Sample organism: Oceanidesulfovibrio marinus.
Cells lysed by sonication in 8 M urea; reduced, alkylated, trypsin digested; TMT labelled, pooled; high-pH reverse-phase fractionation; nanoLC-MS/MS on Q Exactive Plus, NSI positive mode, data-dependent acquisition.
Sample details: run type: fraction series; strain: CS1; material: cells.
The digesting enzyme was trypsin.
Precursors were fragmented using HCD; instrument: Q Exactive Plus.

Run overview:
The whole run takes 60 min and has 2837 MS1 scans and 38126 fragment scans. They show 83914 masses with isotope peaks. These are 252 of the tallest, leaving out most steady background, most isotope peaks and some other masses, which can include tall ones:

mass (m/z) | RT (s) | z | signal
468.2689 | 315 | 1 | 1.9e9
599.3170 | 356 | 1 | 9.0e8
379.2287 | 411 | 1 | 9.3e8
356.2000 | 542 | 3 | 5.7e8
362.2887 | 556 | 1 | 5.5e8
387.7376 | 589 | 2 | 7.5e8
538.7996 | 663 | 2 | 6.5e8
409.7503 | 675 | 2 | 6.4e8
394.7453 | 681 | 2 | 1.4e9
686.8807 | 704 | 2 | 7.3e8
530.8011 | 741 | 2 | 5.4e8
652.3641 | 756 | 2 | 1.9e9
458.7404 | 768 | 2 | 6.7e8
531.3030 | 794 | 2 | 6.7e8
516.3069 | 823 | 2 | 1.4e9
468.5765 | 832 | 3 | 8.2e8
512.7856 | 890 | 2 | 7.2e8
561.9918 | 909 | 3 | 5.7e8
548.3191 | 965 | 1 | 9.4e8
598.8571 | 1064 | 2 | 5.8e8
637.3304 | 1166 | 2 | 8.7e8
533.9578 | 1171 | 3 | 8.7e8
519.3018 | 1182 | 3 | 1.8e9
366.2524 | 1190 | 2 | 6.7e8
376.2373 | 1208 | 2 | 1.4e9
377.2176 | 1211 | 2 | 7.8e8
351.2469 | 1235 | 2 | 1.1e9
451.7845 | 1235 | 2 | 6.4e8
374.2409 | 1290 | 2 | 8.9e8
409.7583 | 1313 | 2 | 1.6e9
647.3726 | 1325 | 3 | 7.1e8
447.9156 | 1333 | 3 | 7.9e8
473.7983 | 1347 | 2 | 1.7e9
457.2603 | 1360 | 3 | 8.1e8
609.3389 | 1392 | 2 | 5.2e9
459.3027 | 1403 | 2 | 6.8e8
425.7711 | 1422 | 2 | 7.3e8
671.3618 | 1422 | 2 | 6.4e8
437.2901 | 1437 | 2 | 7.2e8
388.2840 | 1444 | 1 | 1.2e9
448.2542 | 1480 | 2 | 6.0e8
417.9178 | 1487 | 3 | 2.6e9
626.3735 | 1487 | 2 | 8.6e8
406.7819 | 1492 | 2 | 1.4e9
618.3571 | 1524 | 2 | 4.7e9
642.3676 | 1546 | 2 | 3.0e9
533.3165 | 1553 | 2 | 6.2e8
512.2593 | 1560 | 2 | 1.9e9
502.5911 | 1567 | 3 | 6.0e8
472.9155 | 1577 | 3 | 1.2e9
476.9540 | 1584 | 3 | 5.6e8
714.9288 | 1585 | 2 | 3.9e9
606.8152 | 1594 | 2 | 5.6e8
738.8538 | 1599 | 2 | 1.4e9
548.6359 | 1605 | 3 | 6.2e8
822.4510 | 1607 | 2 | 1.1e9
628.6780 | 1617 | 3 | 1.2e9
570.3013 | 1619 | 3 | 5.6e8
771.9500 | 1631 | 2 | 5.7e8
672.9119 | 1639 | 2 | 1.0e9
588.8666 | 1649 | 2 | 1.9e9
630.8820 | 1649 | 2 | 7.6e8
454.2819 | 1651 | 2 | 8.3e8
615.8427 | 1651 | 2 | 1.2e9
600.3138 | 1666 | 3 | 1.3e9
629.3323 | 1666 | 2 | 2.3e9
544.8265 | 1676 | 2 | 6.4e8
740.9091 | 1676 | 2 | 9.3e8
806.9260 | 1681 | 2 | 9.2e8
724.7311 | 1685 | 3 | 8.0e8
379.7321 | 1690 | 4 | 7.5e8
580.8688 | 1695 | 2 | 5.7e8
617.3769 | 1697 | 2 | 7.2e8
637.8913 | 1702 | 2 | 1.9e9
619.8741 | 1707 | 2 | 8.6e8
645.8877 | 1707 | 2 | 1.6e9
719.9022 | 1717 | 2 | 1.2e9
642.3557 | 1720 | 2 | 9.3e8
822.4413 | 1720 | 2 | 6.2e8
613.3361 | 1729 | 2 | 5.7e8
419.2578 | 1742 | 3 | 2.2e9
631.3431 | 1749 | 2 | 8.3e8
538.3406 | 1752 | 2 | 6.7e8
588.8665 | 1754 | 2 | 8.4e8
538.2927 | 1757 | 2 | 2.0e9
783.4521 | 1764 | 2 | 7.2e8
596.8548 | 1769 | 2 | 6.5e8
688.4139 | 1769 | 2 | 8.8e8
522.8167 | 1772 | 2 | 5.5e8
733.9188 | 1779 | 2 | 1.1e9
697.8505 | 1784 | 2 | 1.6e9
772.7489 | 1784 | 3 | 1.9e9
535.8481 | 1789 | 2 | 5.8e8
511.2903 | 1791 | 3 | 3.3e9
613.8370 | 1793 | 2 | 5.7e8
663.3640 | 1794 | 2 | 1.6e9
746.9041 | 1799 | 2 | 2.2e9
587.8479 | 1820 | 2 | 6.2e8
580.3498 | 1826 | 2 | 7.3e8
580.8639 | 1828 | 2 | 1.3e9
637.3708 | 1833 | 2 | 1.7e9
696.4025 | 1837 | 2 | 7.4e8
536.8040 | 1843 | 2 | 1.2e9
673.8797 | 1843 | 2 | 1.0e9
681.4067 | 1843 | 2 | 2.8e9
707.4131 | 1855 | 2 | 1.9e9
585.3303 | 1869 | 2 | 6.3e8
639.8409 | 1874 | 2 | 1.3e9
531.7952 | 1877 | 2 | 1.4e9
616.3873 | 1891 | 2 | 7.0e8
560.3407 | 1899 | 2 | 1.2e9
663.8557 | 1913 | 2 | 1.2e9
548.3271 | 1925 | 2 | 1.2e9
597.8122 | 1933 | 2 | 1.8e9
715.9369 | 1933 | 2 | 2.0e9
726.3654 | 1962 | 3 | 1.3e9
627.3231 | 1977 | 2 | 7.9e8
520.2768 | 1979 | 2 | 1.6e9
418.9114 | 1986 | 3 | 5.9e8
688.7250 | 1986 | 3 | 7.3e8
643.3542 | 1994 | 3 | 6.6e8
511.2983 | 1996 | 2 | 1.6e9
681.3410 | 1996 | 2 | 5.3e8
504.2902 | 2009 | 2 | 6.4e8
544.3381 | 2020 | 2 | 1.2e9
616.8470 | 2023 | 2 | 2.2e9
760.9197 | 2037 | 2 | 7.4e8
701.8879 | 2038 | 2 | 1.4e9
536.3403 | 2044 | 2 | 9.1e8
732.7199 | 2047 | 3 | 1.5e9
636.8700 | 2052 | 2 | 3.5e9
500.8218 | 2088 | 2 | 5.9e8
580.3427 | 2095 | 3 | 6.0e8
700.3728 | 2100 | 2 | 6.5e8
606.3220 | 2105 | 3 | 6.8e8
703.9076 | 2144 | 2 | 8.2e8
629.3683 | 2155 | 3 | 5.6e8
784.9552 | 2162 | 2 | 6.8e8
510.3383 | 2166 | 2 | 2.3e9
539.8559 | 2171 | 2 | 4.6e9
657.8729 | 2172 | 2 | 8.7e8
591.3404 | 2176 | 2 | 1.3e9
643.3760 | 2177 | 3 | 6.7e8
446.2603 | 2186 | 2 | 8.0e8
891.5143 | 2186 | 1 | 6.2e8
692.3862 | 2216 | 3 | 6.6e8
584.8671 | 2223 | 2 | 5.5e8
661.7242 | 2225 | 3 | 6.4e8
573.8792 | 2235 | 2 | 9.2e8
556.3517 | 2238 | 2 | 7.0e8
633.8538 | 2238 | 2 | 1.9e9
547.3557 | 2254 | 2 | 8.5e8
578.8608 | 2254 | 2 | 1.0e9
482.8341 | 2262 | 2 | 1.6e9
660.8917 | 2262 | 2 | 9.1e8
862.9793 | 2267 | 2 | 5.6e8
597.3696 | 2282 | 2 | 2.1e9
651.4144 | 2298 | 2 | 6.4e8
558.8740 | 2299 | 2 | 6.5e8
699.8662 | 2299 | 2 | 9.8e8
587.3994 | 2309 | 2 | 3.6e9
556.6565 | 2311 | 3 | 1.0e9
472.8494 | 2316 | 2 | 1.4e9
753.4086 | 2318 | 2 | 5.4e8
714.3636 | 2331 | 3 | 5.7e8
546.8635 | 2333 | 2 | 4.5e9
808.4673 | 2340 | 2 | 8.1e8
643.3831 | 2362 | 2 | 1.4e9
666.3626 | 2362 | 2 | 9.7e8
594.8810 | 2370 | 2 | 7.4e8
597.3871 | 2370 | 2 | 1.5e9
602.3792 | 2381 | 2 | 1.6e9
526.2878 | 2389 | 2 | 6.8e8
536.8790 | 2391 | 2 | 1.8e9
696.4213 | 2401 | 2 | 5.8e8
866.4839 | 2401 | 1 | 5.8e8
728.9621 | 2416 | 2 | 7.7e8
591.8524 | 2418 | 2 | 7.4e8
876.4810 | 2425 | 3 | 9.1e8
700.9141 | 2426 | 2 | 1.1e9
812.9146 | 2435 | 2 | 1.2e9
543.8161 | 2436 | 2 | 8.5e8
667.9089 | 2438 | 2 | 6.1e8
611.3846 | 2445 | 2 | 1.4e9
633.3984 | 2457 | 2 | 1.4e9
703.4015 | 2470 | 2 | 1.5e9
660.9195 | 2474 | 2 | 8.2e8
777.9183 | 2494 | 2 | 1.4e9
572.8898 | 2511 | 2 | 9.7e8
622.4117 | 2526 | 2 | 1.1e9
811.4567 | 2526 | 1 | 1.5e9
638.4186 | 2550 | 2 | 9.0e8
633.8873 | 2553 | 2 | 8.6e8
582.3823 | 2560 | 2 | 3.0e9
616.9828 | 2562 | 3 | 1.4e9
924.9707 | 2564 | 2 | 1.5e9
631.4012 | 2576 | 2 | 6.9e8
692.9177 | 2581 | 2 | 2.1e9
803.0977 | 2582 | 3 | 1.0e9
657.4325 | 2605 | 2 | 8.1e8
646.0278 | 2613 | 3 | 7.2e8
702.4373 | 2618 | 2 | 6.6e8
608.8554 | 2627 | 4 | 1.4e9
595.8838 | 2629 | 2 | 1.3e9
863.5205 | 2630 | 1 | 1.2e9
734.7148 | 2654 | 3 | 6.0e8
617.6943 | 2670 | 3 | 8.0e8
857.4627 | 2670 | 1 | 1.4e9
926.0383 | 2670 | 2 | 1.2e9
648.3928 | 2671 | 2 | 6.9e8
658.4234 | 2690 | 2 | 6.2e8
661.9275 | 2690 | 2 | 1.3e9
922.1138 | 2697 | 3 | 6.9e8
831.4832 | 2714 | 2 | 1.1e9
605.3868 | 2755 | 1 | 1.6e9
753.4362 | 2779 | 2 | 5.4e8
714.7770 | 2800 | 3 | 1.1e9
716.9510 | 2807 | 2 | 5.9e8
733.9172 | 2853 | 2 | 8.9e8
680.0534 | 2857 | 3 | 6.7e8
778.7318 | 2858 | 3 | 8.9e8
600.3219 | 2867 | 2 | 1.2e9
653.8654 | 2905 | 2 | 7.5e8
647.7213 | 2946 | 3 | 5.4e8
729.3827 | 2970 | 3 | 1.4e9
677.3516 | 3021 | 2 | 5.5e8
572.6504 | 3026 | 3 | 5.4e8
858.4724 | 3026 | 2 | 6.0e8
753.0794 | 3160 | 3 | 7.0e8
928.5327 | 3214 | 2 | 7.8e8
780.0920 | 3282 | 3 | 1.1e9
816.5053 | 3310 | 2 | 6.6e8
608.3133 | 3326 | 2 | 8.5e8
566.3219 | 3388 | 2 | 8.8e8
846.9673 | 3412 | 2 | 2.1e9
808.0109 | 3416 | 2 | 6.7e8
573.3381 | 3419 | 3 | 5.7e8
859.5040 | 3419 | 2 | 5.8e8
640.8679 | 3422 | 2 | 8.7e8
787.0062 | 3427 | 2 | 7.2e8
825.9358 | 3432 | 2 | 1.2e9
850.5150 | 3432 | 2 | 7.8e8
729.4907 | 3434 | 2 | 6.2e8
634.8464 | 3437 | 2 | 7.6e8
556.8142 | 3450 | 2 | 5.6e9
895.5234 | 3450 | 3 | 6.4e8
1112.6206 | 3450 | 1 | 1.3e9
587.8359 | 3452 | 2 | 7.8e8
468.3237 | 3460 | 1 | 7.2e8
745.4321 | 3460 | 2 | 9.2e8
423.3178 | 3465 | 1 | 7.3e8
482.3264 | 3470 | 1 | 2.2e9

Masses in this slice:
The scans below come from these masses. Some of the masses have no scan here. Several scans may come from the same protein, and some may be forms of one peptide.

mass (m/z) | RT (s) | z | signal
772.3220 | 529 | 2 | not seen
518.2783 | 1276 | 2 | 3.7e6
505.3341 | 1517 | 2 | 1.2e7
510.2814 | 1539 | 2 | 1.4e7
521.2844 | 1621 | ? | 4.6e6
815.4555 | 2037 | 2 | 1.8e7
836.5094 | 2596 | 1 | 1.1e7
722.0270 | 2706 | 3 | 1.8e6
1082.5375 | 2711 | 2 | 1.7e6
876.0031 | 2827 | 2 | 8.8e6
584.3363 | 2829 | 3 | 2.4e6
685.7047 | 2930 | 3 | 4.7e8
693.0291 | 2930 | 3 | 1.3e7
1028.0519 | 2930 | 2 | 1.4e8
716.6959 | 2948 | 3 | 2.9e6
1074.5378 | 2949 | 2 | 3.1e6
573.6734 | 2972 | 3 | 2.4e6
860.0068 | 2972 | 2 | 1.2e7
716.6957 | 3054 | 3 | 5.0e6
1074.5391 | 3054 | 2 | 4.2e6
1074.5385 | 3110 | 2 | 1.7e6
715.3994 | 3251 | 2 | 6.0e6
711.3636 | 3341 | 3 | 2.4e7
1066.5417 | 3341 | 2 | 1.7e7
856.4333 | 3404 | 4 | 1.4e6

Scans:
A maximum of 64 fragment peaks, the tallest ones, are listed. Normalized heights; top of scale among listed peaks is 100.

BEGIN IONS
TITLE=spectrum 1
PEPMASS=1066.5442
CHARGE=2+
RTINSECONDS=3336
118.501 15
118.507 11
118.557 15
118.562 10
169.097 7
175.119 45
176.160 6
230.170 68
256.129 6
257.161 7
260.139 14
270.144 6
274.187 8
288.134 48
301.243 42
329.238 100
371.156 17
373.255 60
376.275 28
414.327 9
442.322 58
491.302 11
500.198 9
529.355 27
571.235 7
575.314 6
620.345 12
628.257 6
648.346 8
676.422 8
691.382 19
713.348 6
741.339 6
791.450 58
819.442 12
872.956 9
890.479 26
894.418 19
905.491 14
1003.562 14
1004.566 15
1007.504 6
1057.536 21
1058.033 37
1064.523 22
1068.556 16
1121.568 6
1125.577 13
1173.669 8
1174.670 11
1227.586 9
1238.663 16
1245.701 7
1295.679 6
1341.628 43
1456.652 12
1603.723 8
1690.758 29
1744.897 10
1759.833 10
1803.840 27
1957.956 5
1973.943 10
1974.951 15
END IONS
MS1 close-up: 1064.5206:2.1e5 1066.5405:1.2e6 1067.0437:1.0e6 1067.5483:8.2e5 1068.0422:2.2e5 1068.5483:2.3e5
Top hit: [+229.1629]-VISFDNYGIGMMSDVVR 99%
Peak assignments: 175.119 = y(1) | 230.170 = cleaved tag | 257.161 = y(2)-NH3 | 274.187 = y(2) | 301.243 = a(1) | 329.238 = b(1) | 373.255 = y(3) | 414.327 = a(2) | 442.322 = b(2) | 529.355 = b(3) | 575.314 = y(5) | 676.422 = b(4) | 791.450 = b(5) | 894.418 = y(8) | 905.491 = b(6) | 1007.504 = y(9) | 1057.536 = precursor-H2O++ | 1058.033 = precursor-NH3++ | 1064.523 = y(10) | 1068.556 = b(7) | 1125.577 = b(8) | 1227.586 = y(11) | 1238.663 = b(9) | 1295.679 = b(10) | 1341.628 = y(12) | 1456.652 = y(13) | 1603.723 = y(14) | 1690.758 = y(15) | 1759.833 = b(14) | 1803.840 = y(16) | 1957.956 = b(16)

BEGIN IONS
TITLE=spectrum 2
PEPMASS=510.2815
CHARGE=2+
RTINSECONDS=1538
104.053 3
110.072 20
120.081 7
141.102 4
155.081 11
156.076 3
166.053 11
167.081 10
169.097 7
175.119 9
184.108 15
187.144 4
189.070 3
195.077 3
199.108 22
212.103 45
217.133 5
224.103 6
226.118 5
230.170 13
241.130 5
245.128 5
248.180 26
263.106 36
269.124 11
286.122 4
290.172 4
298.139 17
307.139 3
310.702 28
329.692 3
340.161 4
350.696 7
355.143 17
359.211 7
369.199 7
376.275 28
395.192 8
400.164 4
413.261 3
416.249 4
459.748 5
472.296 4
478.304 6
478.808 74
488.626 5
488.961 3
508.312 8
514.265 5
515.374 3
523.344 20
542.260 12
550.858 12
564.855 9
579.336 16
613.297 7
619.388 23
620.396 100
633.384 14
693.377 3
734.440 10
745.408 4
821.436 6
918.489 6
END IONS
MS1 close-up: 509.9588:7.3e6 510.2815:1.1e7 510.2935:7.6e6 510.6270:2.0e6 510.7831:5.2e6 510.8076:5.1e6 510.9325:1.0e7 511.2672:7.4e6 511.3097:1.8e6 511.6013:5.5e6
Top hit: MGPNPFK[+229.1629] 95%
Peak assignments: 104.053 = Imm-M | 120.081 = Imm-F | 189.070 = b(2) | 230.170 = cleaved tag | 269.124 = GPN internal | 286.122 = b(3) | 359.211 = y(4)-NH3++ | 376.275 = y(1) | 400.164 = b(4) | 416.249 = y(5)++ | 523.344 = y(2) | 620.396 = y(3) | 734.440 = y(4)

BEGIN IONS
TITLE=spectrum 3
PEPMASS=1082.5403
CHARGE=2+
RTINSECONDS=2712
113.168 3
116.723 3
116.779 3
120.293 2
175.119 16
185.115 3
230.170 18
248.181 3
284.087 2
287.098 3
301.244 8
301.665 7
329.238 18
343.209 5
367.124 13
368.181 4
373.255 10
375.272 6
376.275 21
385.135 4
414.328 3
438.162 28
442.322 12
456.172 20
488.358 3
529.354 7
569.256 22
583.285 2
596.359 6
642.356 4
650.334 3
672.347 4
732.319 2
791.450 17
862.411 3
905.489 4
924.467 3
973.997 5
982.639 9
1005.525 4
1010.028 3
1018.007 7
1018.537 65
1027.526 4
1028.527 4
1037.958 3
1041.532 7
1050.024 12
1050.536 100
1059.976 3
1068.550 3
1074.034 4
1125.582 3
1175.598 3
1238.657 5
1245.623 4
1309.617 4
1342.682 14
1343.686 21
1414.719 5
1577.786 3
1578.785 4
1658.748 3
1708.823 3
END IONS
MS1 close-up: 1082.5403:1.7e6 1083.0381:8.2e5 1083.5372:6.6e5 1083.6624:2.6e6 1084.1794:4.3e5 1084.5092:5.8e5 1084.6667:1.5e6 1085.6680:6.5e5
Against scan 1, the neutral mass is about 31.99 Da heavier. Shared peaks include that scan's b(3), b(5), b(6), b(7), b(8), b(9), y(1) and y(3).
Top hit: [+229.1629]-VISFDNYGIGM[+15.9949]M[+15.9949]SDVVR 99%
Peak assignments: 175.119 = y(1) | 230.170 = cleaved tag | 301.244 = a(1) | 329.238 = b(1) | 373.255 = y(3) | 414.328 = a(2) | 442.322 = b(2) | 529.354 = b(3) | 791.450 = b(5) | 862.411 = y(8)-CH4SO | 905.489 = b(6) | 1050.536 = b(7)-H2O | 1068.550 = b(7) | 1125.582 = b(8) | 1238.657 = b(9) | 1309.617 = y(12)-CH4SO | 1658.748 = y(15)-CH4SO

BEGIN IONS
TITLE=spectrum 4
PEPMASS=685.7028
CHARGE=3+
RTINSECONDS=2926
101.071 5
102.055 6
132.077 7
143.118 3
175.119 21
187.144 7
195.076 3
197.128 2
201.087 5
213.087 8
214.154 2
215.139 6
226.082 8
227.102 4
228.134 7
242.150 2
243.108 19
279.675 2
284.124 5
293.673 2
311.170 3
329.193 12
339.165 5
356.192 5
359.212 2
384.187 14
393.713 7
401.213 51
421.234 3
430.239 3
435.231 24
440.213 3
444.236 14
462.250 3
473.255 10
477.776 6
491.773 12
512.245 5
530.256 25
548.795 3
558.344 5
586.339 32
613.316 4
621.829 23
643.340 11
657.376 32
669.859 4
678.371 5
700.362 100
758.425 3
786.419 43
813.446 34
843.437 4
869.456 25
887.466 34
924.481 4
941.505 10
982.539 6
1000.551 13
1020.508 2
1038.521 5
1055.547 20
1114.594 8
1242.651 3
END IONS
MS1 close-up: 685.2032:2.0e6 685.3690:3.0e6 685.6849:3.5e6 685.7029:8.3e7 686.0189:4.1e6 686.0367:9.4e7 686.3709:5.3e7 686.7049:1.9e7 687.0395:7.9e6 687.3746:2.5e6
Top hit: [+229.1629]-ENIAETLNQLGIEPER 99%
Peak assignments: 101.071 = Imm-Q | 102.055 = Imm-E | 175.119 = y(1) | 187.144 = TL-CO internal | 197.128 = TL-H2O internal | 201.087 = AE internal | 214.154 = QL-CO internal | 215.139 = TL internal | 227.102 = EP internal | 228.134 = NI internal | 242.150 = QL internal | 243.108 = NQ internal | 356.192 = LNQ internal | 359.212 = b(1) | 384.187 = y(3)-NH3 | 401.213 = y(3) | 462.250 = y(8)-H2O++ | 473.255 = b(2) | 512.245 = y(4)-H2O | 530.256 = y(4) | 558.344 = a(3) | 586.339 = b(3) | 643.340 = y(5) | 657.376 = b(4) | 700.362 = y(6) | 758.425 = a(5) | 786.419 = b(5) | 813.446 = y(7) | 869.456 = b(6)-H2O | 887.466 = b(6) | 924.481 = y(8)-NH3 | 941.505 = y(8) | 982.539 = b(7)-H2O | 1000.551 = b(7) | 1038.521 = y(9)-NH3 | 1055.547 = y(9) | 1114.594 = b(8) | 1242.651 = b(9)

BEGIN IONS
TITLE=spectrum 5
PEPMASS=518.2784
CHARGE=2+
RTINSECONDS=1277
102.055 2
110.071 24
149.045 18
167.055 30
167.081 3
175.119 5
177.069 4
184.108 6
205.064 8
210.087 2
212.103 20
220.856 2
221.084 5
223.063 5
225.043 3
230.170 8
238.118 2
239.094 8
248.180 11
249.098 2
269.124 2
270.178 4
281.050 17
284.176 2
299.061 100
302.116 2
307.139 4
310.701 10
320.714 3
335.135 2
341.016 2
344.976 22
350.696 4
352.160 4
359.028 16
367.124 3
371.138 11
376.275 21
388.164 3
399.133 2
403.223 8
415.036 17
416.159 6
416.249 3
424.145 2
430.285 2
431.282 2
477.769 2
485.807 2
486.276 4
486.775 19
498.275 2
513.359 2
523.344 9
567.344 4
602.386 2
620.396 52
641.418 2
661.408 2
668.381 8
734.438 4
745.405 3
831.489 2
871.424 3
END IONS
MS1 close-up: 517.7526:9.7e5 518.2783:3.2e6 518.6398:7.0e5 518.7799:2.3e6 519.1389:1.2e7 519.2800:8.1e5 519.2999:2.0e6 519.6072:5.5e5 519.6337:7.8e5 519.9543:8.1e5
Against scan 2, the neutral mass is about 15.99 Da heavier. Shared peaks include that scan's y(1), y(2), y(3), y(4) and y(5)++. Shifted by that mass: that scan's b(2) to 205.064, b(3) to 302.116, b(4) to 416.159.
Top hit: M[+15.9949]GPNPFK[+229.1629] 99%
Peak assignments: 177.069 = a(2) | 205.064 = b(2) | 230.170 = cleaved tag | 238.118 = b(3)-CH4SO | 302.116 = b(3) | 352.160 = b(4)-CH4SO | 376.275 = y(1) | 388.164 = a(4) | 399.133 = b(4)-NH3 | 416.159 = b(4) | 416.249 = y(5)++ | 486.276 = precursor-CH4SO++ | 523.344 = y(2) | 602.386 = y(3)-H2O | 620.396 = y(3) | 734.438 = y(4) | 831.489 = y(5)

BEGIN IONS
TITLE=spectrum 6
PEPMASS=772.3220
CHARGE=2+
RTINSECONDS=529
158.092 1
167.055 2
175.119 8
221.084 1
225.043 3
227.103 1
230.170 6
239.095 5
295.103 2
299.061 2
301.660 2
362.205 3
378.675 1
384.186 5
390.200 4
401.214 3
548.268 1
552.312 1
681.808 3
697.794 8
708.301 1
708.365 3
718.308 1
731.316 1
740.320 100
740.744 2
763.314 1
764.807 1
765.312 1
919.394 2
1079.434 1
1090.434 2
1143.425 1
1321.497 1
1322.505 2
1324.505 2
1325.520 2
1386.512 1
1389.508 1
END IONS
Top hit: [+229.1629]-C[+57.0215]GTC[+57.0215]M[+15.9949]GAC[+57.0215]PER 90%
Peak assignments: 158.092 = y(1)-NH3 | 175.119 = y(1) | 230.170 = cleaved tag | 362.205 = a(1) | 384.186 = y(3)-NH3 | 390.200 = b(1) | 401.214 = y(3) | 548.268 = b(3) | 708.301 = b(4) | 740.320 = precursor-CH4SO++ | 763.314 = precursor-H2O++ | 919.394 = b(7)-CH4SO | 1090.434 = y(10)-CH4SO | 1143.425 = b(8)

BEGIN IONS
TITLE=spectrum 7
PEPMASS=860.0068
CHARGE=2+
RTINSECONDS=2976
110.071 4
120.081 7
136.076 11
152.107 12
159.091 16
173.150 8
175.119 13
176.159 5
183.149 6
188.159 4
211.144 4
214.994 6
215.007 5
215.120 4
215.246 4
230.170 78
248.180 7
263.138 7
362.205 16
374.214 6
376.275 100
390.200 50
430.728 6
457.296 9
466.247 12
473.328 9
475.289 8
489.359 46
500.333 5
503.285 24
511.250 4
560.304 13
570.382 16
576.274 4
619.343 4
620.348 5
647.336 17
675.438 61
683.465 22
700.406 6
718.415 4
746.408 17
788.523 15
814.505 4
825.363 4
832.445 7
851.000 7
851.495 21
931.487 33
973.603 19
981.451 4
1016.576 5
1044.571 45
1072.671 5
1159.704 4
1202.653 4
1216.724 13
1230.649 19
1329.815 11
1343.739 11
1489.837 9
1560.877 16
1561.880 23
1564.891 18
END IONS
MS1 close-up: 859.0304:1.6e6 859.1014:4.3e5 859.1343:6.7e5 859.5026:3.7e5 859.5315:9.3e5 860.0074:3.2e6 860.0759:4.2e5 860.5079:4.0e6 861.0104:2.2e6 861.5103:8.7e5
Top hit: [+229.1629]-C[+57.0215]LGSVNAIWIK[+229.1629] 99%
Peak assignments: 159.091 = Imm-W | 230.170 = cleaved tag | 362.205 = a(1) | 376.275 = y(1) | 390.200 = b(1) | 475.289 = a(2) | 489.359 = y(2) | 503.285 = b(2) | 560.304 = b(3) | 619.343 = a(4) | 647.336 = b(4) | 675.438 = y(3) | 718.415 = a(5) | 746.408 = b(5) | 788.523 = y(4) | 851.000 = precursor-H2O++ | 851.495 = precursor-NH3++ | 931.487 = b(7) | 973.603 = y(6) | 1016.576 = a(8) | 1044.571 = b(8) | 1072.671 = y(7) | 1159.704 = y(8) | 1202.653 = a(9) | 1216.724 = y(9) | 1230.649 = b(9) | 1329.815 = y(10) | 1343.739 = b(10)

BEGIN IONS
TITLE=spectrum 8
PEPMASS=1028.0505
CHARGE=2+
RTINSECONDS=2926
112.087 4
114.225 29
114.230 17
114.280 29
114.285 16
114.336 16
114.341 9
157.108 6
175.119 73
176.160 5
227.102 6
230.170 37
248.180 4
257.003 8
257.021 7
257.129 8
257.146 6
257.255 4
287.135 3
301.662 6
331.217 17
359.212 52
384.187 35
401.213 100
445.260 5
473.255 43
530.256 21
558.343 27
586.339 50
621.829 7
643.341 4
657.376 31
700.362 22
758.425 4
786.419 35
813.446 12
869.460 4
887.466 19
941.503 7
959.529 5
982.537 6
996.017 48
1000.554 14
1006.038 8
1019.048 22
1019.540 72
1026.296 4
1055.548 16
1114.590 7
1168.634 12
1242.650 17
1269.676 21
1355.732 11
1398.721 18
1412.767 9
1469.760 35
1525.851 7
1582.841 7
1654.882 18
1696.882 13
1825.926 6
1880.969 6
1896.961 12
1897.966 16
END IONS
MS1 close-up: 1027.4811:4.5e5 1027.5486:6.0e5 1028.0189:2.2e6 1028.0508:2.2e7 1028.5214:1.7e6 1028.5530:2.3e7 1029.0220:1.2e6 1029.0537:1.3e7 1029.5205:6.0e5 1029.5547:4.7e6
Same neutral mass as scan 4, at another charge and at about the same time. The peaks in common include that scan's y(1), y(3), y(4), y(5), y(6), y(7), y(8) and y(9).
Top hit: [+229.1629]-ENIAETLNQLGIEPER 99%
Peak assignments: 112.087 = Imm-R-NH3 | 157.108 = y(1)-H2O | 175.119 = y(1) | 227.102 = EP internal | 230.170 = cleaved tag | 287.135 = y(2)-NH3 | 331.217 = a(1) | 359.212 = b(1) | 384.187 = y(3)-NH3 | 401.213 = y(3) | 445.260 = a(2) | 473.255 = b(2) | 530.256 = y(4) | 558.343 = a(3) | 586.339 = b(3) | 643.341 = y(5) | 657.376 = b(4) | 700.362 = y(6) | 758.425 = a(5) | 786.419 = b(5) | 813.446 = y(7) | 869.460 = b(6)-H2O | 887.466 = b(6) | 941.503 = y(8) | 982.537 = b(7)-H2O | 1000.554 = b(7) | 1019.048 = precursor-H2O++ | 1019.540 = precursor-NH3++ | 1055.548 = y(9) | 1114.590 = b(8) | 1168.634 = y(10) | 1242.650 = b(9) | 1269.676 = y(11) | 1355.732 = b(10) | 1398.721 = y(12) | 1412.767 = b(11) | 1469.760 = y(13) | 1525.851 = b(12) | 1582.841 = y(14) | 1654.882 = b(13) | 1696.882 = y(15) | 1880.969 = b(15)

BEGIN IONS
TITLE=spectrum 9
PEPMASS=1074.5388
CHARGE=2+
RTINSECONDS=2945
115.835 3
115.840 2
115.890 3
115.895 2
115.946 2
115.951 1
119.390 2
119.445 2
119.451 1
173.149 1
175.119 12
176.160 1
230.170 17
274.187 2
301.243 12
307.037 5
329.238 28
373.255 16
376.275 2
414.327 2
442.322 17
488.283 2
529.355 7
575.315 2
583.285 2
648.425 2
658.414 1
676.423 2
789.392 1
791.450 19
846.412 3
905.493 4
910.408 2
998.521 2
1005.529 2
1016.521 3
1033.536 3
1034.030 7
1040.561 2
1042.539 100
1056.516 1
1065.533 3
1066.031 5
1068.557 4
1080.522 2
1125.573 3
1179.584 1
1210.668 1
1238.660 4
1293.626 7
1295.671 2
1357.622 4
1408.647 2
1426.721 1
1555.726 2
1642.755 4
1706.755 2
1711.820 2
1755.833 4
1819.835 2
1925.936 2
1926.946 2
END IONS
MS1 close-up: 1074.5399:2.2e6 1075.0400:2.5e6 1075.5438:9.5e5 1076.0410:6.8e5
Compared with scan 3, the neutral mass is about 16.00 Da lighter. Recurring here: that scan's b(3), b(5), b(6), b(7), b(8), b(9), y(1) and y(3).
Top hit: [+229.1629]-VISFDNYGIGMM[+15.9949]SDVVR 90%; [+229.1629]-VISFDNYGIGM[+15.9949]MSDVVR 10%
The fragments leave the site open.
Peak assignments (best match): 175.119 = y(1) | 230.170 = cleaved tag | 274.187 = y(2) | 301.243 = a(1) | 329.238 = b(1) | 373.255 = y(3) | 414.327 = a(2) | 442.322 = b(2) | 488.283 = y(4) | 529.355 = b(3) | 575.315 = y(5) | 648.425 = a(4) | 658.414 = b(4)-H2O | 676.423 = b(4) | 789.392 = y(7)-CH4SO | 791.450 = b(5) | 846.412 = y(8)-CH4SO | 905.493 = b(6) | 910.408 = y(8) | 1016.521 = y(10)-CH4SO | 1040.561 = a(7) | 1042.539 = precursor-CH4SO++ | 1065.533 = precursor-H2O++ | 1066.031 = precursor-NH3++ | 1068.557 = b(7) | 1080.522 = y(10) | 1125.573 = b(8) | 1179.584 = y(11)-CH4SO | 1210.668 = a(9) | 1238.660 = b(9) | 1293.626 = y(12)-CH4SO | 1295.671 = b(10) | 1357.622 = y(12) | 1408.647 = y(13)-CH4SO | 1426.721 = b(11) | 1555.726 = y(14)-CH4SO | 1642.755 = y(15)-CH4SO | 1706.755 = y(15) | 1711.820 = b(14)-CH4SO | 1755.833 = y(16)-CH4SO | 1819.835 = y(16)

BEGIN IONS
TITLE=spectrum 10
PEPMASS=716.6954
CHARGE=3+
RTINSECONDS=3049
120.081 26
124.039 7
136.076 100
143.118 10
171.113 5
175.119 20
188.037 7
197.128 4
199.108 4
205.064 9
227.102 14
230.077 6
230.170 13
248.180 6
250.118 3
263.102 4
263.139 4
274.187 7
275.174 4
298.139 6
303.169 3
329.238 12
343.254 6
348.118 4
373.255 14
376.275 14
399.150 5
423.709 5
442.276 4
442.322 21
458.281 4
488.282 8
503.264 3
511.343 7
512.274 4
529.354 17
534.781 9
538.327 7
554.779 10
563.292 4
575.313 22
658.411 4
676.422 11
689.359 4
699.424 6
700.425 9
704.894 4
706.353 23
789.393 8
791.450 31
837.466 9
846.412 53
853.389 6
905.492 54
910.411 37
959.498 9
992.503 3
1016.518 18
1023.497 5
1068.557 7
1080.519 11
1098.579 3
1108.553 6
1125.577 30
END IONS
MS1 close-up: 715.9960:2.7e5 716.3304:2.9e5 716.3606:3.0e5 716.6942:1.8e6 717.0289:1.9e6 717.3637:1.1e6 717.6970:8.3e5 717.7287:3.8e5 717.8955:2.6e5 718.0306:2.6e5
Same neutral mass as scan 9, in a different charge state, but 2 min later. A modification may sit on another residue here, which would move the fragments between the two sites. Shared peaks include scan 9's b(8), y(1), y(2), y(3), y(4), y(5), y(8) and y(10).
Top hit: [+229.1629]-VISFDNYGIGM[+15.9949]MSDVVR 95%
Peak assignments: 120.081 = Imm-F | 136.076 = Imm-Y | 143.118 = GI-CO internal | 171.113 = GI internal | 175.119 = y(1) | 205.064 = GM[+15.9949] internal | 230.077 = DN internal | 230.170 = cleaved tag | 263.102 = FD internal | 274.187 = y(2) | 329.238 = b(1) | 373.255 = y(3) | 442.322 = b(2) | 488.282 = y(4) | 511.343 = b(3)-H2O | 529.354 = b(3) | 575.313 = y(5) | 658.411 = b(4)-H2O | 676.422 = b(4) | 706.353 = y(6) | 789.393 = y(7)-CH4SO | 791.450 = b(5) | 846.412 = y(8)-CH4SO | 853.389 = y(7) | 905.492 = b(6) | 910.411 = y(8) | 959.498 = y(9)-CH4SO | 1016.518 = y(10)-CH4SO | 1023.497 = y(9) | 1068.557 = b(7) | 1080.519 = y(10) | 1108.553 = b(8)-NH3 | 1125.577 = b(8)

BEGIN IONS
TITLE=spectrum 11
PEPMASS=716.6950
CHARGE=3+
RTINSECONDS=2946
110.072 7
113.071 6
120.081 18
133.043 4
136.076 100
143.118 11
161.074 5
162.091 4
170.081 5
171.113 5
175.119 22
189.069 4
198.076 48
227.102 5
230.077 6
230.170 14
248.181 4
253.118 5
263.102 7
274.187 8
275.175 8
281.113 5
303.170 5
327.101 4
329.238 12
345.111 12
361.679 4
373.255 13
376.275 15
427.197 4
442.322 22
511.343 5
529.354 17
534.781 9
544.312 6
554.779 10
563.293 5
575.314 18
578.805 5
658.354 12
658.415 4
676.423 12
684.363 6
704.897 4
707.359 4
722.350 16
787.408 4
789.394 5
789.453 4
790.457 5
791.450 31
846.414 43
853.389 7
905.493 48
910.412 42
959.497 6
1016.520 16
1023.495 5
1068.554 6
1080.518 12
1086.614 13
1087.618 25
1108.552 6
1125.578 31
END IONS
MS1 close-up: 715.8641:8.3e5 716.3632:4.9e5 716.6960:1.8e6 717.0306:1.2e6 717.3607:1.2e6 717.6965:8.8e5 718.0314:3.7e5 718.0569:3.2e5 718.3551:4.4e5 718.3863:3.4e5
The same neutral mass as scan 9, in a different charge state and at about the same time. Recurring here: scan 9's b(7), b(8), y(1), y(2), y(3), y(5), y(8) and y(10).
Top hit: [+229.1629]-VISFDNYGIGMM[+15.9949]SDVVR 98%
Peak assignments: 120.081 = Imm-F | 136.076 = Imm-Y | 143.118 = GI-CO internal | 161.074 = GM-CO internal | 171.113 = GI internal | 175.119 = y(1) | 189.069 = GM internal | 230.077 = DN internal | 230.170 = cleaved tag | 263.102 = FD internal | 274.187 = y(2) | 329.238 = b(1) | 361.679 = y(6)++ | 373.255 = y(3) | 427.197 = y(7)++ | 442.322 = b(2) | 511.343 = b(3)-H2O | 529.354 = b(3) | 575.314 = y(5) | 658.354 = y(6)-CH4SO | 658.415 = b(4)-H2O | 676.423 = b(4) | 722.350 = y(6) | 789.394 = y(7)-CH4SO | 791.450 = b(5) | 846.414 = y(8)-CH4SO | 853.389 = y(7) | 905.493 = b(6) | 910.412 = y(8) | 959.497 = y(9)-CH4SO | 1016.520 = y(10)-CH4SO | 1023.495 = y(9) | 1068.554 = b(7) | 1080.518 = y(10) | 1108.552 = b(8)-NH3 | 1125.578 = b(8)

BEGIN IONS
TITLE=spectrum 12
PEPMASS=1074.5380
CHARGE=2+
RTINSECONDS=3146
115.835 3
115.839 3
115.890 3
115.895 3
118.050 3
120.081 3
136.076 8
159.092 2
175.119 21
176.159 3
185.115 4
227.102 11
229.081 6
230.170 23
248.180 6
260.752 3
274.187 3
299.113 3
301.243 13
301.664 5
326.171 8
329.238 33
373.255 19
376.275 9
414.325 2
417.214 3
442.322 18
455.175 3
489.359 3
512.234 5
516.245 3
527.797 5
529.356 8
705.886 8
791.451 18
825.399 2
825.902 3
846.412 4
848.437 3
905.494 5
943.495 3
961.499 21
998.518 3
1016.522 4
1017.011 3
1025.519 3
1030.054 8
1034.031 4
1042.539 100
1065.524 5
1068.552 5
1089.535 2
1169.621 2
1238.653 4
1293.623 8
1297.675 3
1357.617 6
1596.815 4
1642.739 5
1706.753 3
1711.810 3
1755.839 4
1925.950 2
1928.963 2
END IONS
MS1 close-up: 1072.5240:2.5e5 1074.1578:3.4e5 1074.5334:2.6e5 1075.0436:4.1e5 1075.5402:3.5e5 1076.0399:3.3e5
Same precursor as scan 9, but 3 min later. A modification may sit on another residue here, which would move the fragments between the two sites. Shared peaks include scan 9's b(6), b(7), b(9), y(1), y(2), y(3), y(12) and y(15).
Top hit: [+229.1629]-VISFDNYGIGM[+15.9949]MSDVVR 55%; [+229.1629]-VISFDNYGIGMM[+15.9949]SDVVR 45%
The fragments leave the site open.
Peak assignments (best match): 120.081 = Imm-F | 136.076 = Imm-Y | 175.119 = y(1) | 230.170 = cleaved tag | 274.187 = y(2) | 301.243 = a(1) | 329.238 = b(1) | 373.255 = y(3) | 414.325 = a(2) | 442.322 = b(2) | 529.356 = b(3) | 791.451 = b(5) | 846.412 = y(8)-CH4SO | 905.494 = b(6) | 1016.522 = y(10)-CH4SO | 1042.539 = precursor-CH4SO++ | 1065.524 = precursor-H2O++ | 1068.552 = b(7) | 1238.653 = b(9) | 1293.623 = y(12)-CH4SO | 1357.617 = y(12) | 1706.753 = y(15) | 1711.810 = b(14)-CH4SO | 1755.839 = y(16)-CH4SO

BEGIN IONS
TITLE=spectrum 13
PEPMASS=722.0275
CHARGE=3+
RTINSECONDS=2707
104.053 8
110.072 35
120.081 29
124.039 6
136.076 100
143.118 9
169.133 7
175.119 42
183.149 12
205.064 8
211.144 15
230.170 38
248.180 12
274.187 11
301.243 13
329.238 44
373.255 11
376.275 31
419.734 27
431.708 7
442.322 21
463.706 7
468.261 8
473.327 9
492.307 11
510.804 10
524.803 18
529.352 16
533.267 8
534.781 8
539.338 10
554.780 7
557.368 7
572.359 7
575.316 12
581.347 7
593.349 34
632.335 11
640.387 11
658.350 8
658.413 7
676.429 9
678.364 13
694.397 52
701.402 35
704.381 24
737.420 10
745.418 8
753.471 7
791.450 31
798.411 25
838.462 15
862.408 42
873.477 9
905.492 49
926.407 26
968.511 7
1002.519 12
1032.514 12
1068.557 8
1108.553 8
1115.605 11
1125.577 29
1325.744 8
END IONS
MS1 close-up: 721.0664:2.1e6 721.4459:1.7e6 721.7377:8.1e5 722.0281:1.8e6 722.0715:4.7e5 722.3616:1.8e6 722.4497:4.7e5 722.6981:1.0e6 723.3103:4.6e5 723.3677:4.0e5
The same neutral mass as scan 3, in a different charge state and at about the same time. Shared peaks include that scan's b(2), b(3), b(5), b(6), b(7), b(8), y(1) and y(3).
Top hit: [+229.1629]-VISFDNYGIGM[+15.9949]M[+15.9949]SDVVR 99%
Peak assignments: 104.053 = Imm-M | 120.081 = Imm-F | 136.076 = Imm-Y | 175.119 = y(1) | 205.064 = GM[+15.9949] internal | 230.170 = cleaved tag | 274.187 = y(2) | 301.243 = a(1) | 329.238 = b(1) | 373.255 = y(3) | 431.708 = y(8)-CH4SO++ | 442.322 = b(2) | 463.706 = y(8)++ | 529.352 = b(3) | 575.316 = y(5) | 658.350 = y(6)-CH4SO | 658.413 = b(4)-H2O | 676.429 = b(4) | 791.450 = b(5) | 862.408 = y(8)-CH4SO | 905.492 = b(6) | 926.407 = y(8) | 1032.514 = y(10)-CH4SO | 1068.557 = b(7) | 1108.553 = b(8)-NH3 | 1125.577 = b(8)

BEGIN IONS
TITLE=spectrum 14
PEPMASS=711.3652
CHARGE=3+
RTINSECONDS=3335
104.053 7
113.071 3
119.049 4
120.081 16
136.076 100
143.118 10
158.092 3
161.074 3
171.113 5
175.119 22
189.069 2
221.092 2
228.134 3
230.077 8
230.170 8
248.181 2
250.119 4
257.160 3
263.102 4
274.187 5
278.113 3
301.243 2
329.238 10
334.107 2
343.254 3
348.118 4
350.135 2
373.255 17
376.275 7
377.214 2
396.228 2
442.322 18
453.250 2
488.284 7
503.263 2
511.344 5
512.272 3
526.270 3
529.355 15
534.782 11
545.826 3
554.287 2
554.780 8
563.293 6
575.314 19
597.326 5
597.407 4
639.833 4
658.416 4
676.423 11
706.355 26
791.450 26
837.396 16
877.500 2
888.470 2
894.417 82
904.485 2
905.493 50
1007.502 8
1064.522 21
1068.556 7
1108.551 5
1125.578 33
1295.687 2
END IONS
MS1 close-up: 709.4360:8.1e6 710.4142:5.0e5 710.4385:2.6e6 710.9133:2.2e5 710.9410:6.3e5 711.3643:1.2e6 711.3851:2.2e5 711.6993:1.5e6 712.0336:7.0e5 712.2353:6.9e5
Same neutral mass as scan 1, in a different charge state and at about the same time. The peaks in common include scan 1's b(10), y(1), y(2), y(3), y(5), y(8), y(9) and y(10).
Top hit: [+229.1629]-VISFDNYGIGMMSDVVR 99%
Peak assignments: 104.053 = Imm-M | 120.081 = Imm-F | 136.076 = Imm-Y | 143.118 = GI-CO internal | 158.092 = y(1)-NH3 | 161.074 = GM-CO internal | 171.113 = GI internal | 175.119 = y(1) | 189.069 = GM internal | 221.092 = YG internal | 228.134 = GIG internal | 230.077 = DN internal | 230.170 = cleaved tag | 250.119 = NY-CO internal | 257.160 = y(2)-NH3 | 263.102 = FD internal | 274.187 = y(2) | 278.113 = NY internal | 301.243 = a(1) | 329.238 = b(1) | 334.107 = MSD internal | 350.135 = SFD internal | 373.255 = y(3) | 442.322 = b(2) | 488.284 = y(4) | 511.344 = b(3)-H2O | 529.355 = b(3) | 575.314 = y(5) | 658.416 = b(4)-H2O | 676.423 = b(4) | 706.355 = y(6) | 791.450 = b(5) | 837.396 = y(7) | 877.500 = a(6) | 888.470 = b(6)-NH3 | 894.417 = y(8) | 905.493 = b(6) | 1007.502 = y(9) | 1064.522 = y(10) | 1068.556 = b(7) | 1108.551 = b(8)-NH3 | 1125.578 = b(8) | 1295.687 = b(10)

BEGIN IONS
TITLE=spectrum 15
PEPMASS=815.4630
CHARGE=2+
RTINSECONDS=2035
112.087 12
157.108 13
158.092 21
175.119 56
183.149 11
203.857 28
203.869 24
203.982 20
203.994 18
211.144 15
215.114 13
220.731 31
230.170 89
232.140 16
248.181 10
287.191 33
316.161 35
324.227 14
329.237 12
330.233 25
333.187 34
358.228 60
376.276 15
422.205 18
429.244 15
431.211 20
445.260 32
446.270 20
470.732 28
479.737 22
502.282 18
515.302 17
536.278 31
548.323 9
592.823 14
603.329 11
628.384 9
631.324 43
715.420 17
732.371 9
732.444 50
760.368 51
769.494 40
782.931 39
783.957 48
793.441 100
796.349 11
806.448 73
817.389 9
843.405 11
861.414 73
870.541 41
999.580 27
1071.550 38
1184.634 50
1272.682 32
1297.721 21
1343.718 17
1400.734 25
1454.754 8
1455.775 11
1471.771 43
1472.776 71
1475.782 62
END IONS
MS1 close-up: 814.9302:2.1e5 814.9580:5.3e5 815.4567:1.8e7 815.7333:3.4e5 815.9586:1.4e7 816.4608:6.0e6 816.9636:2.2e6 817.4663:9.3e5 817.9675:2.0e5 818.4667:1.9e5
Top hit: [+229.1629]-GASGEETPLLITGR 90%
Peak assignments: 112.087 = Imm-R-NH3 | 157.108 = y(1)-H2O | 158.092 = y(1)-NH3 | 175.119 = y(1) | 183.149 = PL-CO internal | 211.144 = PL internal | 215.114 = y(2)-NH3 | 230.170 = cleaved tag | 232.140 = y(2) | 287.191 = b(1) | 316.161 = y(3)-NH3 | 324.227 = PLL internal | 330.233 = a(2) | 333.187 = y(3) | 358.228 = b(2) | 429.244 = y(4)-NH3 | 445.260 = b(3) | 446.270 = y(4) | 502.282 = b(4) | 603.329 = a(5) | 631.324 = b(5) | 732.371 = a(6) | 760.368 = b(6) | 769.494 = y(7) | 806.448 = precursor-H2O++ | 843.405 = b(7)-H2O | 861.414 = b(7) | 870.541 = y(8) | 999.580 = y(9) | 1071.550 = b(9) | 1184.634 = b(10) | 1272.682 = y(12) | 1297.721 = b(11) | 1343.718 = y(13) | 1455.775 = b(13)

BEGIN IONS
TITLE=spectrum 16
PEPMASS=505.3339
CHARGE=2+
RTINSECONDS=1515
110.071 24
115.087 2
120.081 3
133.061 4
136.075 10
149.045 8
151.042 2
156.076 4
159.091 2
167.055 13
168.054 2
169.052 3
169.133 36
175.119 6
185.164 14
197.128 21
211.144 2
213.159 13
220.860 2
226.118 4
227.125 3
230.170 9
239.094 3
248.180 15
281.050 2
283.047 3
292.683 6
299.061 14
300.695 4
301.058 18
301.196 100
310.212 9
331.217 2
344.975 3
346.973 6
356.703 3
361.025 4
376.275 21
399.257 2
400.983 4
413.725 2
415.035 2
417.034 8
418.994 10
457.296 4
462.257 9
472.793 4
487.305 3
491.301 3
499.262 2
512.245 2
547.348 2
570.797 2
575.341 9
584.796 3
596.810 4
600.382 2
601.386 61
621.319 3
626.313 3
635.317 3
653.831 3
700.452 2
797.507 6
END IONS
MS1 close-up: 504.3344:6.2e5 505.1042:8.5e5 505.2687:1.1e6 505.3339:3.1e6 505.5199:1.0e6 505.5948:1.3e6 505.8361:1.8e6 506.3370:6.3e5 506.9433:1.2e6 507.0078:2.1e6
Top hit: VLPVPQK[+229.1629] 90%
Peak assignments: 185.164 = a(2) | 213.159 = b(2) | 230.170 = cleaved tag | 310.212 = b(3) | 376.275 = y(1) | 399.257 = y(5)++ | 487.305 = y(2)-NH3 | 601.386 = y(3) | 700.452 = y(4) | 797.507 = y(5)

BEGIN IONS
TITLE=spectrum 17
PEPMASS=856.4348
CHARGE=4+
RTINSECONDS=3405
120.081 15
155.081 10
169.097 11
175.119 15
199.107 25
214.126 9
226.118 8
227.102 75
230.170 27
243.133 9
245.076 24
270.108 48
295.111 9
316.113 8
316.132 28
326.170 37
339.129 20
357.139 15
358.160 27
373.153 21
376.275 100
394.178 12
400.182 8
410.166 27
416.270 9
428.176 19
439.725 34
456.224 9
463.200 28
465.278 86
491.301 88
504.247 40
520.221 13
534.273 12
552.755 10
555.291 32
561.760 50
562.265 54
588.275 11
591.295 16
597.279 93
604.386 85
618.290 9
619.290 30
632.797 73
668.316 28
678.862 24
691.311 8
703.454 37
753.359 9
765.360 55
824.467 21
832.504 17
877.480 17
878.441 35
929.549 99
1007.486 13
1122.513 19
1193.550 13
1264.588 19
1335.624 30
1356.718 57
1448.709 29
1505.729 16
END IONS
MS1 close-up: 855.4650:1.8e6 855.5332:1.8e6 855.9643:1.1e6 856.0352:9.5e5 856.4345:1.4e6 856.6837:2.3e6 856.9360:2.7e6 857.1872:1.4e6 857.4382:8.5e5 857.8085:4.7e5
Top hit: [+229.1629]-EDSGFLEDAAALGPAM[+15.9949]FVPGDSAPEVLDK[+229.1629] 99%
Peak assignments: 120.081 = Imm-F | 155.081 = GP internal | 169.097 = PA internal | 199.107 = PE-CO internal | 226.118 = GPA internal | 227.102 = PE internal | 230.170 = cleaved tag | 243.133 = LE internal | 245.076 = ED internal | 270.108 = PGD internal | 295.111 = M[+15.9949]F internal | 316.113 = EDA internal | 316.132 = PAM[+15.9949] internal | 326.170 = PEV internal | 357.139 = PGDS internal | 358.160 = LED internal | 373.153 = GPAM[+15.9949] internal | 376.275 = y(1) | 394.178 = M[+15.9949]FV internal | 428.176 = PGDSA internal | 456.224 = b(2)-H2O | 463.200 = PAM[+15.9949]F internal | 465.278 = y(6)++ | 491.301 = y(2) | 562.265 = PAM[+15.9949]FV internal | 604.386 = y(3) | 618.290 = b(4) | 678.862 = y(11)++ | 703.454 = y(4) | 765.360 = b(5) | 832.504 = y(5) | 878.441 = b(6) | 929.549 = y(6) | 1007.486 = b(7) | 1122.513 = b(8) | 1193.550 = b(9) | 1264.588 = b(10) | 1335.624 = b(11) | 1356.718 = y(11) | 1448.709 = b(12) | 1505.729 = b(13)

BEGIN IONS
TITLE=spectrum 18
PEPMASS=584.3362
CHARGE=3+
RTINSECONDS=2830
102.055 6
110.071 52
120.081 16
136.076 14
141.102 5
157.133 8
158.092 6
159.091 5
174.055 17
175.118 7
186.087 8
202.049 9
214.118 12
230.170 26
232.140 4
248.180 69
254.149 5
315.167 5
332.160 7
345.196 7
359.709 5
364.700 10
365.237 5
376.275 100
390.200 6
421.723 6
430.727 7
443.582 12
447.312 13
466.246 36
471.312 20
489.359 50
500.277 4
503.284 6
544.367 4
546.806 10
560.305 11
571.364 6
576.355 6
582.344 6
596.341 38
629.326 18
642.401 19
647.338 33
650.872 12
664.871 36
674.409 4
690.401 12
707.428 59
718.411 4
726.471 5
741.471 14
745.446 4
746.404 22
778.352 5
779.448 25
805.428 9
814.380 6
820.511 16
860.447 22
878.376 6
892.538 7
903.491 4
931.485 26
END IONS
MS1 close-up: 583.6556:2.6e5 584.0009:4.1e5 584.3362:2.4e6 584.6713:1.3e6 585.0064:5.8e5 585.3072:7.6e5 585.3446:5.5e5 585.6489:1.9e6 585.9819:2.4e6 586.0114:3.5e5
Compared with scan 7, this peptide measures about 31.99 Da heavier. Shared peaks include that scan's b(1), b(2), b(3), b(4), b(5), b(7), y(1) and y(2). Shifted by that mass: scan 7's y(3) to 707.428, y(4) to 820.511.
Top hit: [+229.1629]-C[+57.0215]LGSVNAIW[+31.9898]IK[+229.1629] 90%
Peak assignments: 158.092 = NA-CO internal | 159.091 = Imm-W | 186.087 = NA internal | 214.118 = VN internal | 230.170 = cleaved tag | 332.160 = IW[+31.9898] internal | 376.275 = y(1) | 390.200 = b(1) | 489.359 = y(2) | 503.284 = b(2) | 560.305 = b(3) | 629.326 = b(4)-H2O | 647.338 = b(4) | 690.401 = y(3)-NH3 | 707.428 = y(3) | 718.411 = a(5) | 746.404 = b(5) | 820.511 = y(4) | 860.447 = b(6) | 903.491 = a(7) | 931.485 = b(7)

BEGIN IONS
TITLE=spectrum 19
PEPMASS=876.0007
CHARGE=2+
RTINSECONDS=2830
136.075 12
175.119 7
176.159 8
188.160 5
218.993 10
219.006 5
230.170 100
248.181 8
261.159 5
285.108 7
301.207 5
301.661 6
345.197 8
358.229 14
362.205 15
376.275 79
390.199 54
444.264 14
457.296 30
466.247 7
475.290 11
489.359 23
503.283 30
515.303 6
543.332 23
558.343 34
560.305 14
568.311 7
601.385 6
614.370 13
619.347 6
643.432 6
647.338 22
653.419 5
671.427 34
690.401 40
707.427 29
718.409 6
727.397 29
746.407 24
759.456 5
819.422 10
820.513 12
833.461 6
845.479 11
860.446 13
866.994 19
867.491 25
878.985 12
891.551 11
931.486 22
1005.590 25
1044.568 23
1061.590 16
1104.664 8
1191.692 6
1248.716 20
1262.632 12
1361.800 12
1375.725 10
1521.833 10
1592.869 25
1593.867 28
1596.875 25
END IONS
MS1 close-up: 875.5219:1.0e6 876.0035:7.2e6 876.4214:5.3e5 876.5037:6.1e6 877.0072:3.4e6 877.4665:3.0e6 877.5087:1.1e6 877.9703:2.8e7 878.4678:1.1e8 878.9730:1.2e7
Same neutral mass as scan 18, at another charge and at about the same time. Recurring here: scan 18's b(4), b(5), b(6), b(7), y(1), y(2), y(3) and y(4).
Top hit: [+229.1629]-C[+57.0215]LGSVNAIW[+31.9898]IK[+229.1629] 90%
Peak assignments: 230.170 = cleaved tag | 362.205 = a(1) | 376.275 = y(1) | 390.199 = b(1) | 475.290 = a(2) | 489.359 = y(2) | 503.283 = b(2) | 560.305 = b(3) | 647.338 = b(4) | 690.401 = y(3)-NH3 | 707.427 = y(3) | 718.409 = a(5) | 746.407 = b(5) | 820.513 = y(4) | 860.446 = b(6) | 866.994 = precursor-H2O++ | 867.491 = precursor-NH3++ | 891.551 = y(5) | 931.486 = b(7) | 1005.590 = y(6) | 1044.568 = b(8) | 1104.664 = y(7) | 1191.692 = y(8) | 1248.716 = y(9) | 1262.632 = b(9) | 1361.800 = y(10) | 1375.725 = b(10)

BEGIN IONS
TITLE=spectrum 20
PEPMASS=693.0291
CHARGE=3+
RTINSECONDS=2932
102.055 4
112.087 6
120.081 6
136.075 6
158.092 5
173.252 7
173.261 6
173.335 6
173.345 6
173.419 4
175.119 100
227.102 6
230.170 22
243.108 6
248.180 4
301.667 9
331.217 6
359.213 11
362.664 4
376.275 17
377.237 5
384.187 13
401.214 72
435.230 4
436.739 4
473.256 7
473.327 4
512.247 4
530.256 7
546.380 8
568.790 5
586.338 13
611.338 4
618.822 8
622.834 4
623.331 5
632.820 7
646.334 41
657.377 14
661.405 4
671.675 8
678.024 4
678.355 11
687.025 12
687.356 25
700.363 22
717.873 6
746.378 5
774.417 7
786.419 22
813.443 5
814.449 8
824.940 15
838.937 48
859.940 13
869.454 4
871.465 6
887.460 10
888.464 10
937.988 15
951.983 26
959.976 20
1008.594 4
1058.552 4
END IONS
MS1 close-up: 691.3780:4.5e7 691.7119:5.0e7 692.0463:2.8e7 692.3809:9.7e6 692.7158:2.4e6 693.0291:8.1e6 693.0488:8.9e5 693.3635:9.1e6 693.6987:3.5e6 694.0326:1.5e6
Top hit: none found

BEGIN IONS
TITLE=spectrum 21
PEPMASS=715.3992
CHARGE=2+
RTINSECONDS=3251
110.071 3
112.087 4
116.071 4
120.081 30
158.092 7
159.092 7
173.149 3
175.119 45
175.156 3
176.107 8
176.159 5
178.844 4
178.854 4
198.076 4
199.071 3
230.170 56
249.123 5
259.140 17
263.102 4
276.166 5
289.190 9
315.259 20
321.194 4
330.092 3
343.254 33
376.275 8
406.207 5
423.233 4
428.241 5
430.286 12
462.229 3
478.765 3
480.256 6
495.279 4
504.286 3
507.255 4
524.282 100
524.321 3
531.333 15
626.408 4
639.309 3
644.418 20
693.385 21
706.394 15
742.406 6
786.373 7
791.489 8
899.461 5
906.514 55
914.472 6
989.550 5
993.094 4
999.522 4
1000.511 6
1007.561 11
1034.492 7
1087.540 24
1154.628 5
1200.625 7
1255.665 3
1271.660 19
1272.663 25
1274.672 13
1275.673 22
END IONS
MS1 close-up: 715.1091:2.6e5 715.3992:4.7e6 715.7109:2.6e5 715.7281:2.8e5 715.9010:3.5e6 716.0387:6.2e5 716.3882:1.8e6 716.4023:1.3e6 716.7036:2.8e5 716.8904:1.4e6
Top hit: [+229.1629]-LSTIFDTFTR 99%
Peak assignments: 112.087 = Imm-R-NH3 | 120.081 = Imm-F | 158.092 = y(1)-NH3 | 175.119 = y(1) | 230.170 = cleaved tag | 249.123 = TF internal | 259.140 = y(2)-NH3 | 263.102 = FD internal | 276.166 = y(2) | 315.259 = a(1) | 343.254 = b(1) | 406.207 = y(3)-NH3 | 423.233 = y(3) | 430.286 = b(2) | 507.255 = y(4)-NH3 | 524.282 = y(4) | 531.333 = b(3) | 626.408 = b(4)-H2O | 639.309 = y(5) | 644.418 = b(4) | 706.394 = precursor-H2O++ | 786.373 = y(6) | 791.489 = b(5) | 899.461 = y(7) | 906.514 = b(6) | 989.550 = b(7)-H2O | 1000.511 = y(8) | 1007.561 = b(7) | 1087.540 = y(9) | 1154.628 = b(8) | 1255.665 = b(9)
Further peaks fit a co-eluting peptide: [+229.1629]-NFPPGWALPGGFVDTGER (3+, m/z 716.04): 462.229 = y(4) | 742.406 = b(5) | 999.522 = b(7) | 1034.492 = y(10)

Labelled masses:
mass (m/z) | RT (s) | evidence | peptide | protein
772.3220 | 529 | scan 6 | [+229.1629]-C[+57.0215]GTC[+57.0215]M[+15.9949]GAC[+57.0215]PER | Hydrogenase iron-sulfur subunit (A0ABX6NEY9)
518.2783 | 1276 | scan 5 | M[+15.9949]GPNPFK[+229.1629] | Hydrogenase iron-sulfur subunit (A0ABX6NEY9)
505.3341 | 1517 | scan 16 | VLPVPQK[+229.1629] | CSN2 of Bos taurus, a contaminant
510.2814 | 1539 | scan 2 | MGPNPFK[+229.1629] | Hydrogenase iron-sulfur subunit (A0ABX6NEY9)
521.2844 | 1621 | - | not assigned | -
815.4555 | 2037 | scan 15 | [+229.1629]-GASGEETPLLITGR | histidine kinase (A0ABX6NJA9)
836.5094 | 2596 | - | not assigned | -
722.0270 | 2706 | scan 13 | [+229.1629]-VISFDNYGIGM[+15.9949]M[+15.9949]SDVVR | Hydrogenase iron-sulfur subunit (A0ABX6NEY9)
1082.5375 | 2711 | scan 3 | [+229.1629]-VISFDNYGIGM[+15.9949]M[+15.9949]SDVVR | Hydrogenase iron-sulfur subunit (A0ABX6NEY9)
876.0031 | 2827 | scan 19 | [+229.1629]-C[+57.0215]LGSVNAIW[+31.9898]IK[+229.1629] | Hydrogenase iron-sulfur subunit (A0ABX6NEY9)
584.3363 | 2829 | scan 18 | [+229.1629]-C[+57.0215]LGSVNAIW[+31.9898]IK[+229.1629] | Hydrogenase iron-sulfur subunit (A0ABX6NEY9)
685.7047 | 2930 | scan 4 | [+229.1629]-ENIAETLNQLGIEPER | Hydrogenase iron-sulfur subunit (A0ABX6NEY9)
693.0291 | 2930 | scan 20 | not assigned | -
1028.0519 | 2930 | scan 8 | [+229.1629]-ENIAETLNQLGIEPER | Hydrogenase iron-sulfur subunit (A0ABX6NEY9)
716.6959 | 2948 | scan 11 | [+229.1629]-VISFDNYGIGMM[+15.9949]SDVVR | Hydrogenase iron-sulfur subunit (A0ABX6NEY9)
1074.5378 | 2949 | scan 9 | [+229.1629]-VISFDNYGIGMM[+15.9949]SDVVR (site uncertain) | Hydrogenase iron-sulfur subunit (A0ABX6NEY9)
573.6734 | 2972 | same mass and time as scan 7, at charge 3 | [+229.1629]-C[+57.0215]LGSVNAIWIK[+229.1629] | Hydrogenase iron-sulfur subunit (A0ABX6NEY9)
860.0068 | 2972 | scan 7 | [+229.1629]-C[+57.0215]LGSVNAIWIK[+229.1629] | Hydrogenase iron-sulfur subunit (A0ABX6NEY9)
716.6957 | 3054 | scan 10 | [+229.1629]-VISFDNYGIGM[+15.9949]MSDVVR | Hydrogenase iron-sulfur subunit (A0ABX6NEY9)
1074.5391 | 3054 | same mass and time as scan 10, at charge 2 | [+229.1629]-VISFDNYGIGM[+15.9949]MSDVVR | Hydrogenase iron-sulfur subunit (A0ABX6NEY9)
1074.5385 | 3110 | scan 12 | [+229.1629]-VISFDNYGIGM[+15.9949]MSDVVR (site uncertain) | Hydrogenase iron-sulfur subunit (A0ABX6NEY9)
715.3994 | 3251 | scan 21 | [+229.1629]-LSTIFDTFTR | histidine kinase (A0ABX6NJA9)
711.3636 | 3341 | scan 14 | [+229.1629]-VISFDNYGIGMMSDVVR | Hydrogenase iron-sulfur subunit (A0ABX6NEY9)
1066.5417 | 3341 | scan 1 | [+229.1629]-VISFDNYGIGMMSDVVR | Hydrogenase iron-sulfur subunit (A0ABX6NEY9)
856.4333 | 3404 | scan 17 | [+229.1629]-EDSGFLEDAAALGPAM[+15.9949]FVPGDSAPEVLDK[+229.1629] | histidine kinase (A0ABX6NJA9)

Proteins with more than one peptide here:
- Scans 1, 2, 3, 4, 5, 6, 7, 8, 9, 10, 11, 12, 13, 14, 18 and 19: 5 peptides of Hydrogenase iron-sulfur subunit (E8L03_09640, A0ABX6NEY9). These scans cover residues 592-619, 668-678, 715-730 and 758-764 of its 766 residues.
- Scans 15, 17 and 21: 3 peptides of histidine kinase (E8L03_18165, A0ABX6NJA9). These scans cover residues 101-129, 579-588 and 782-795 of its 800 residues.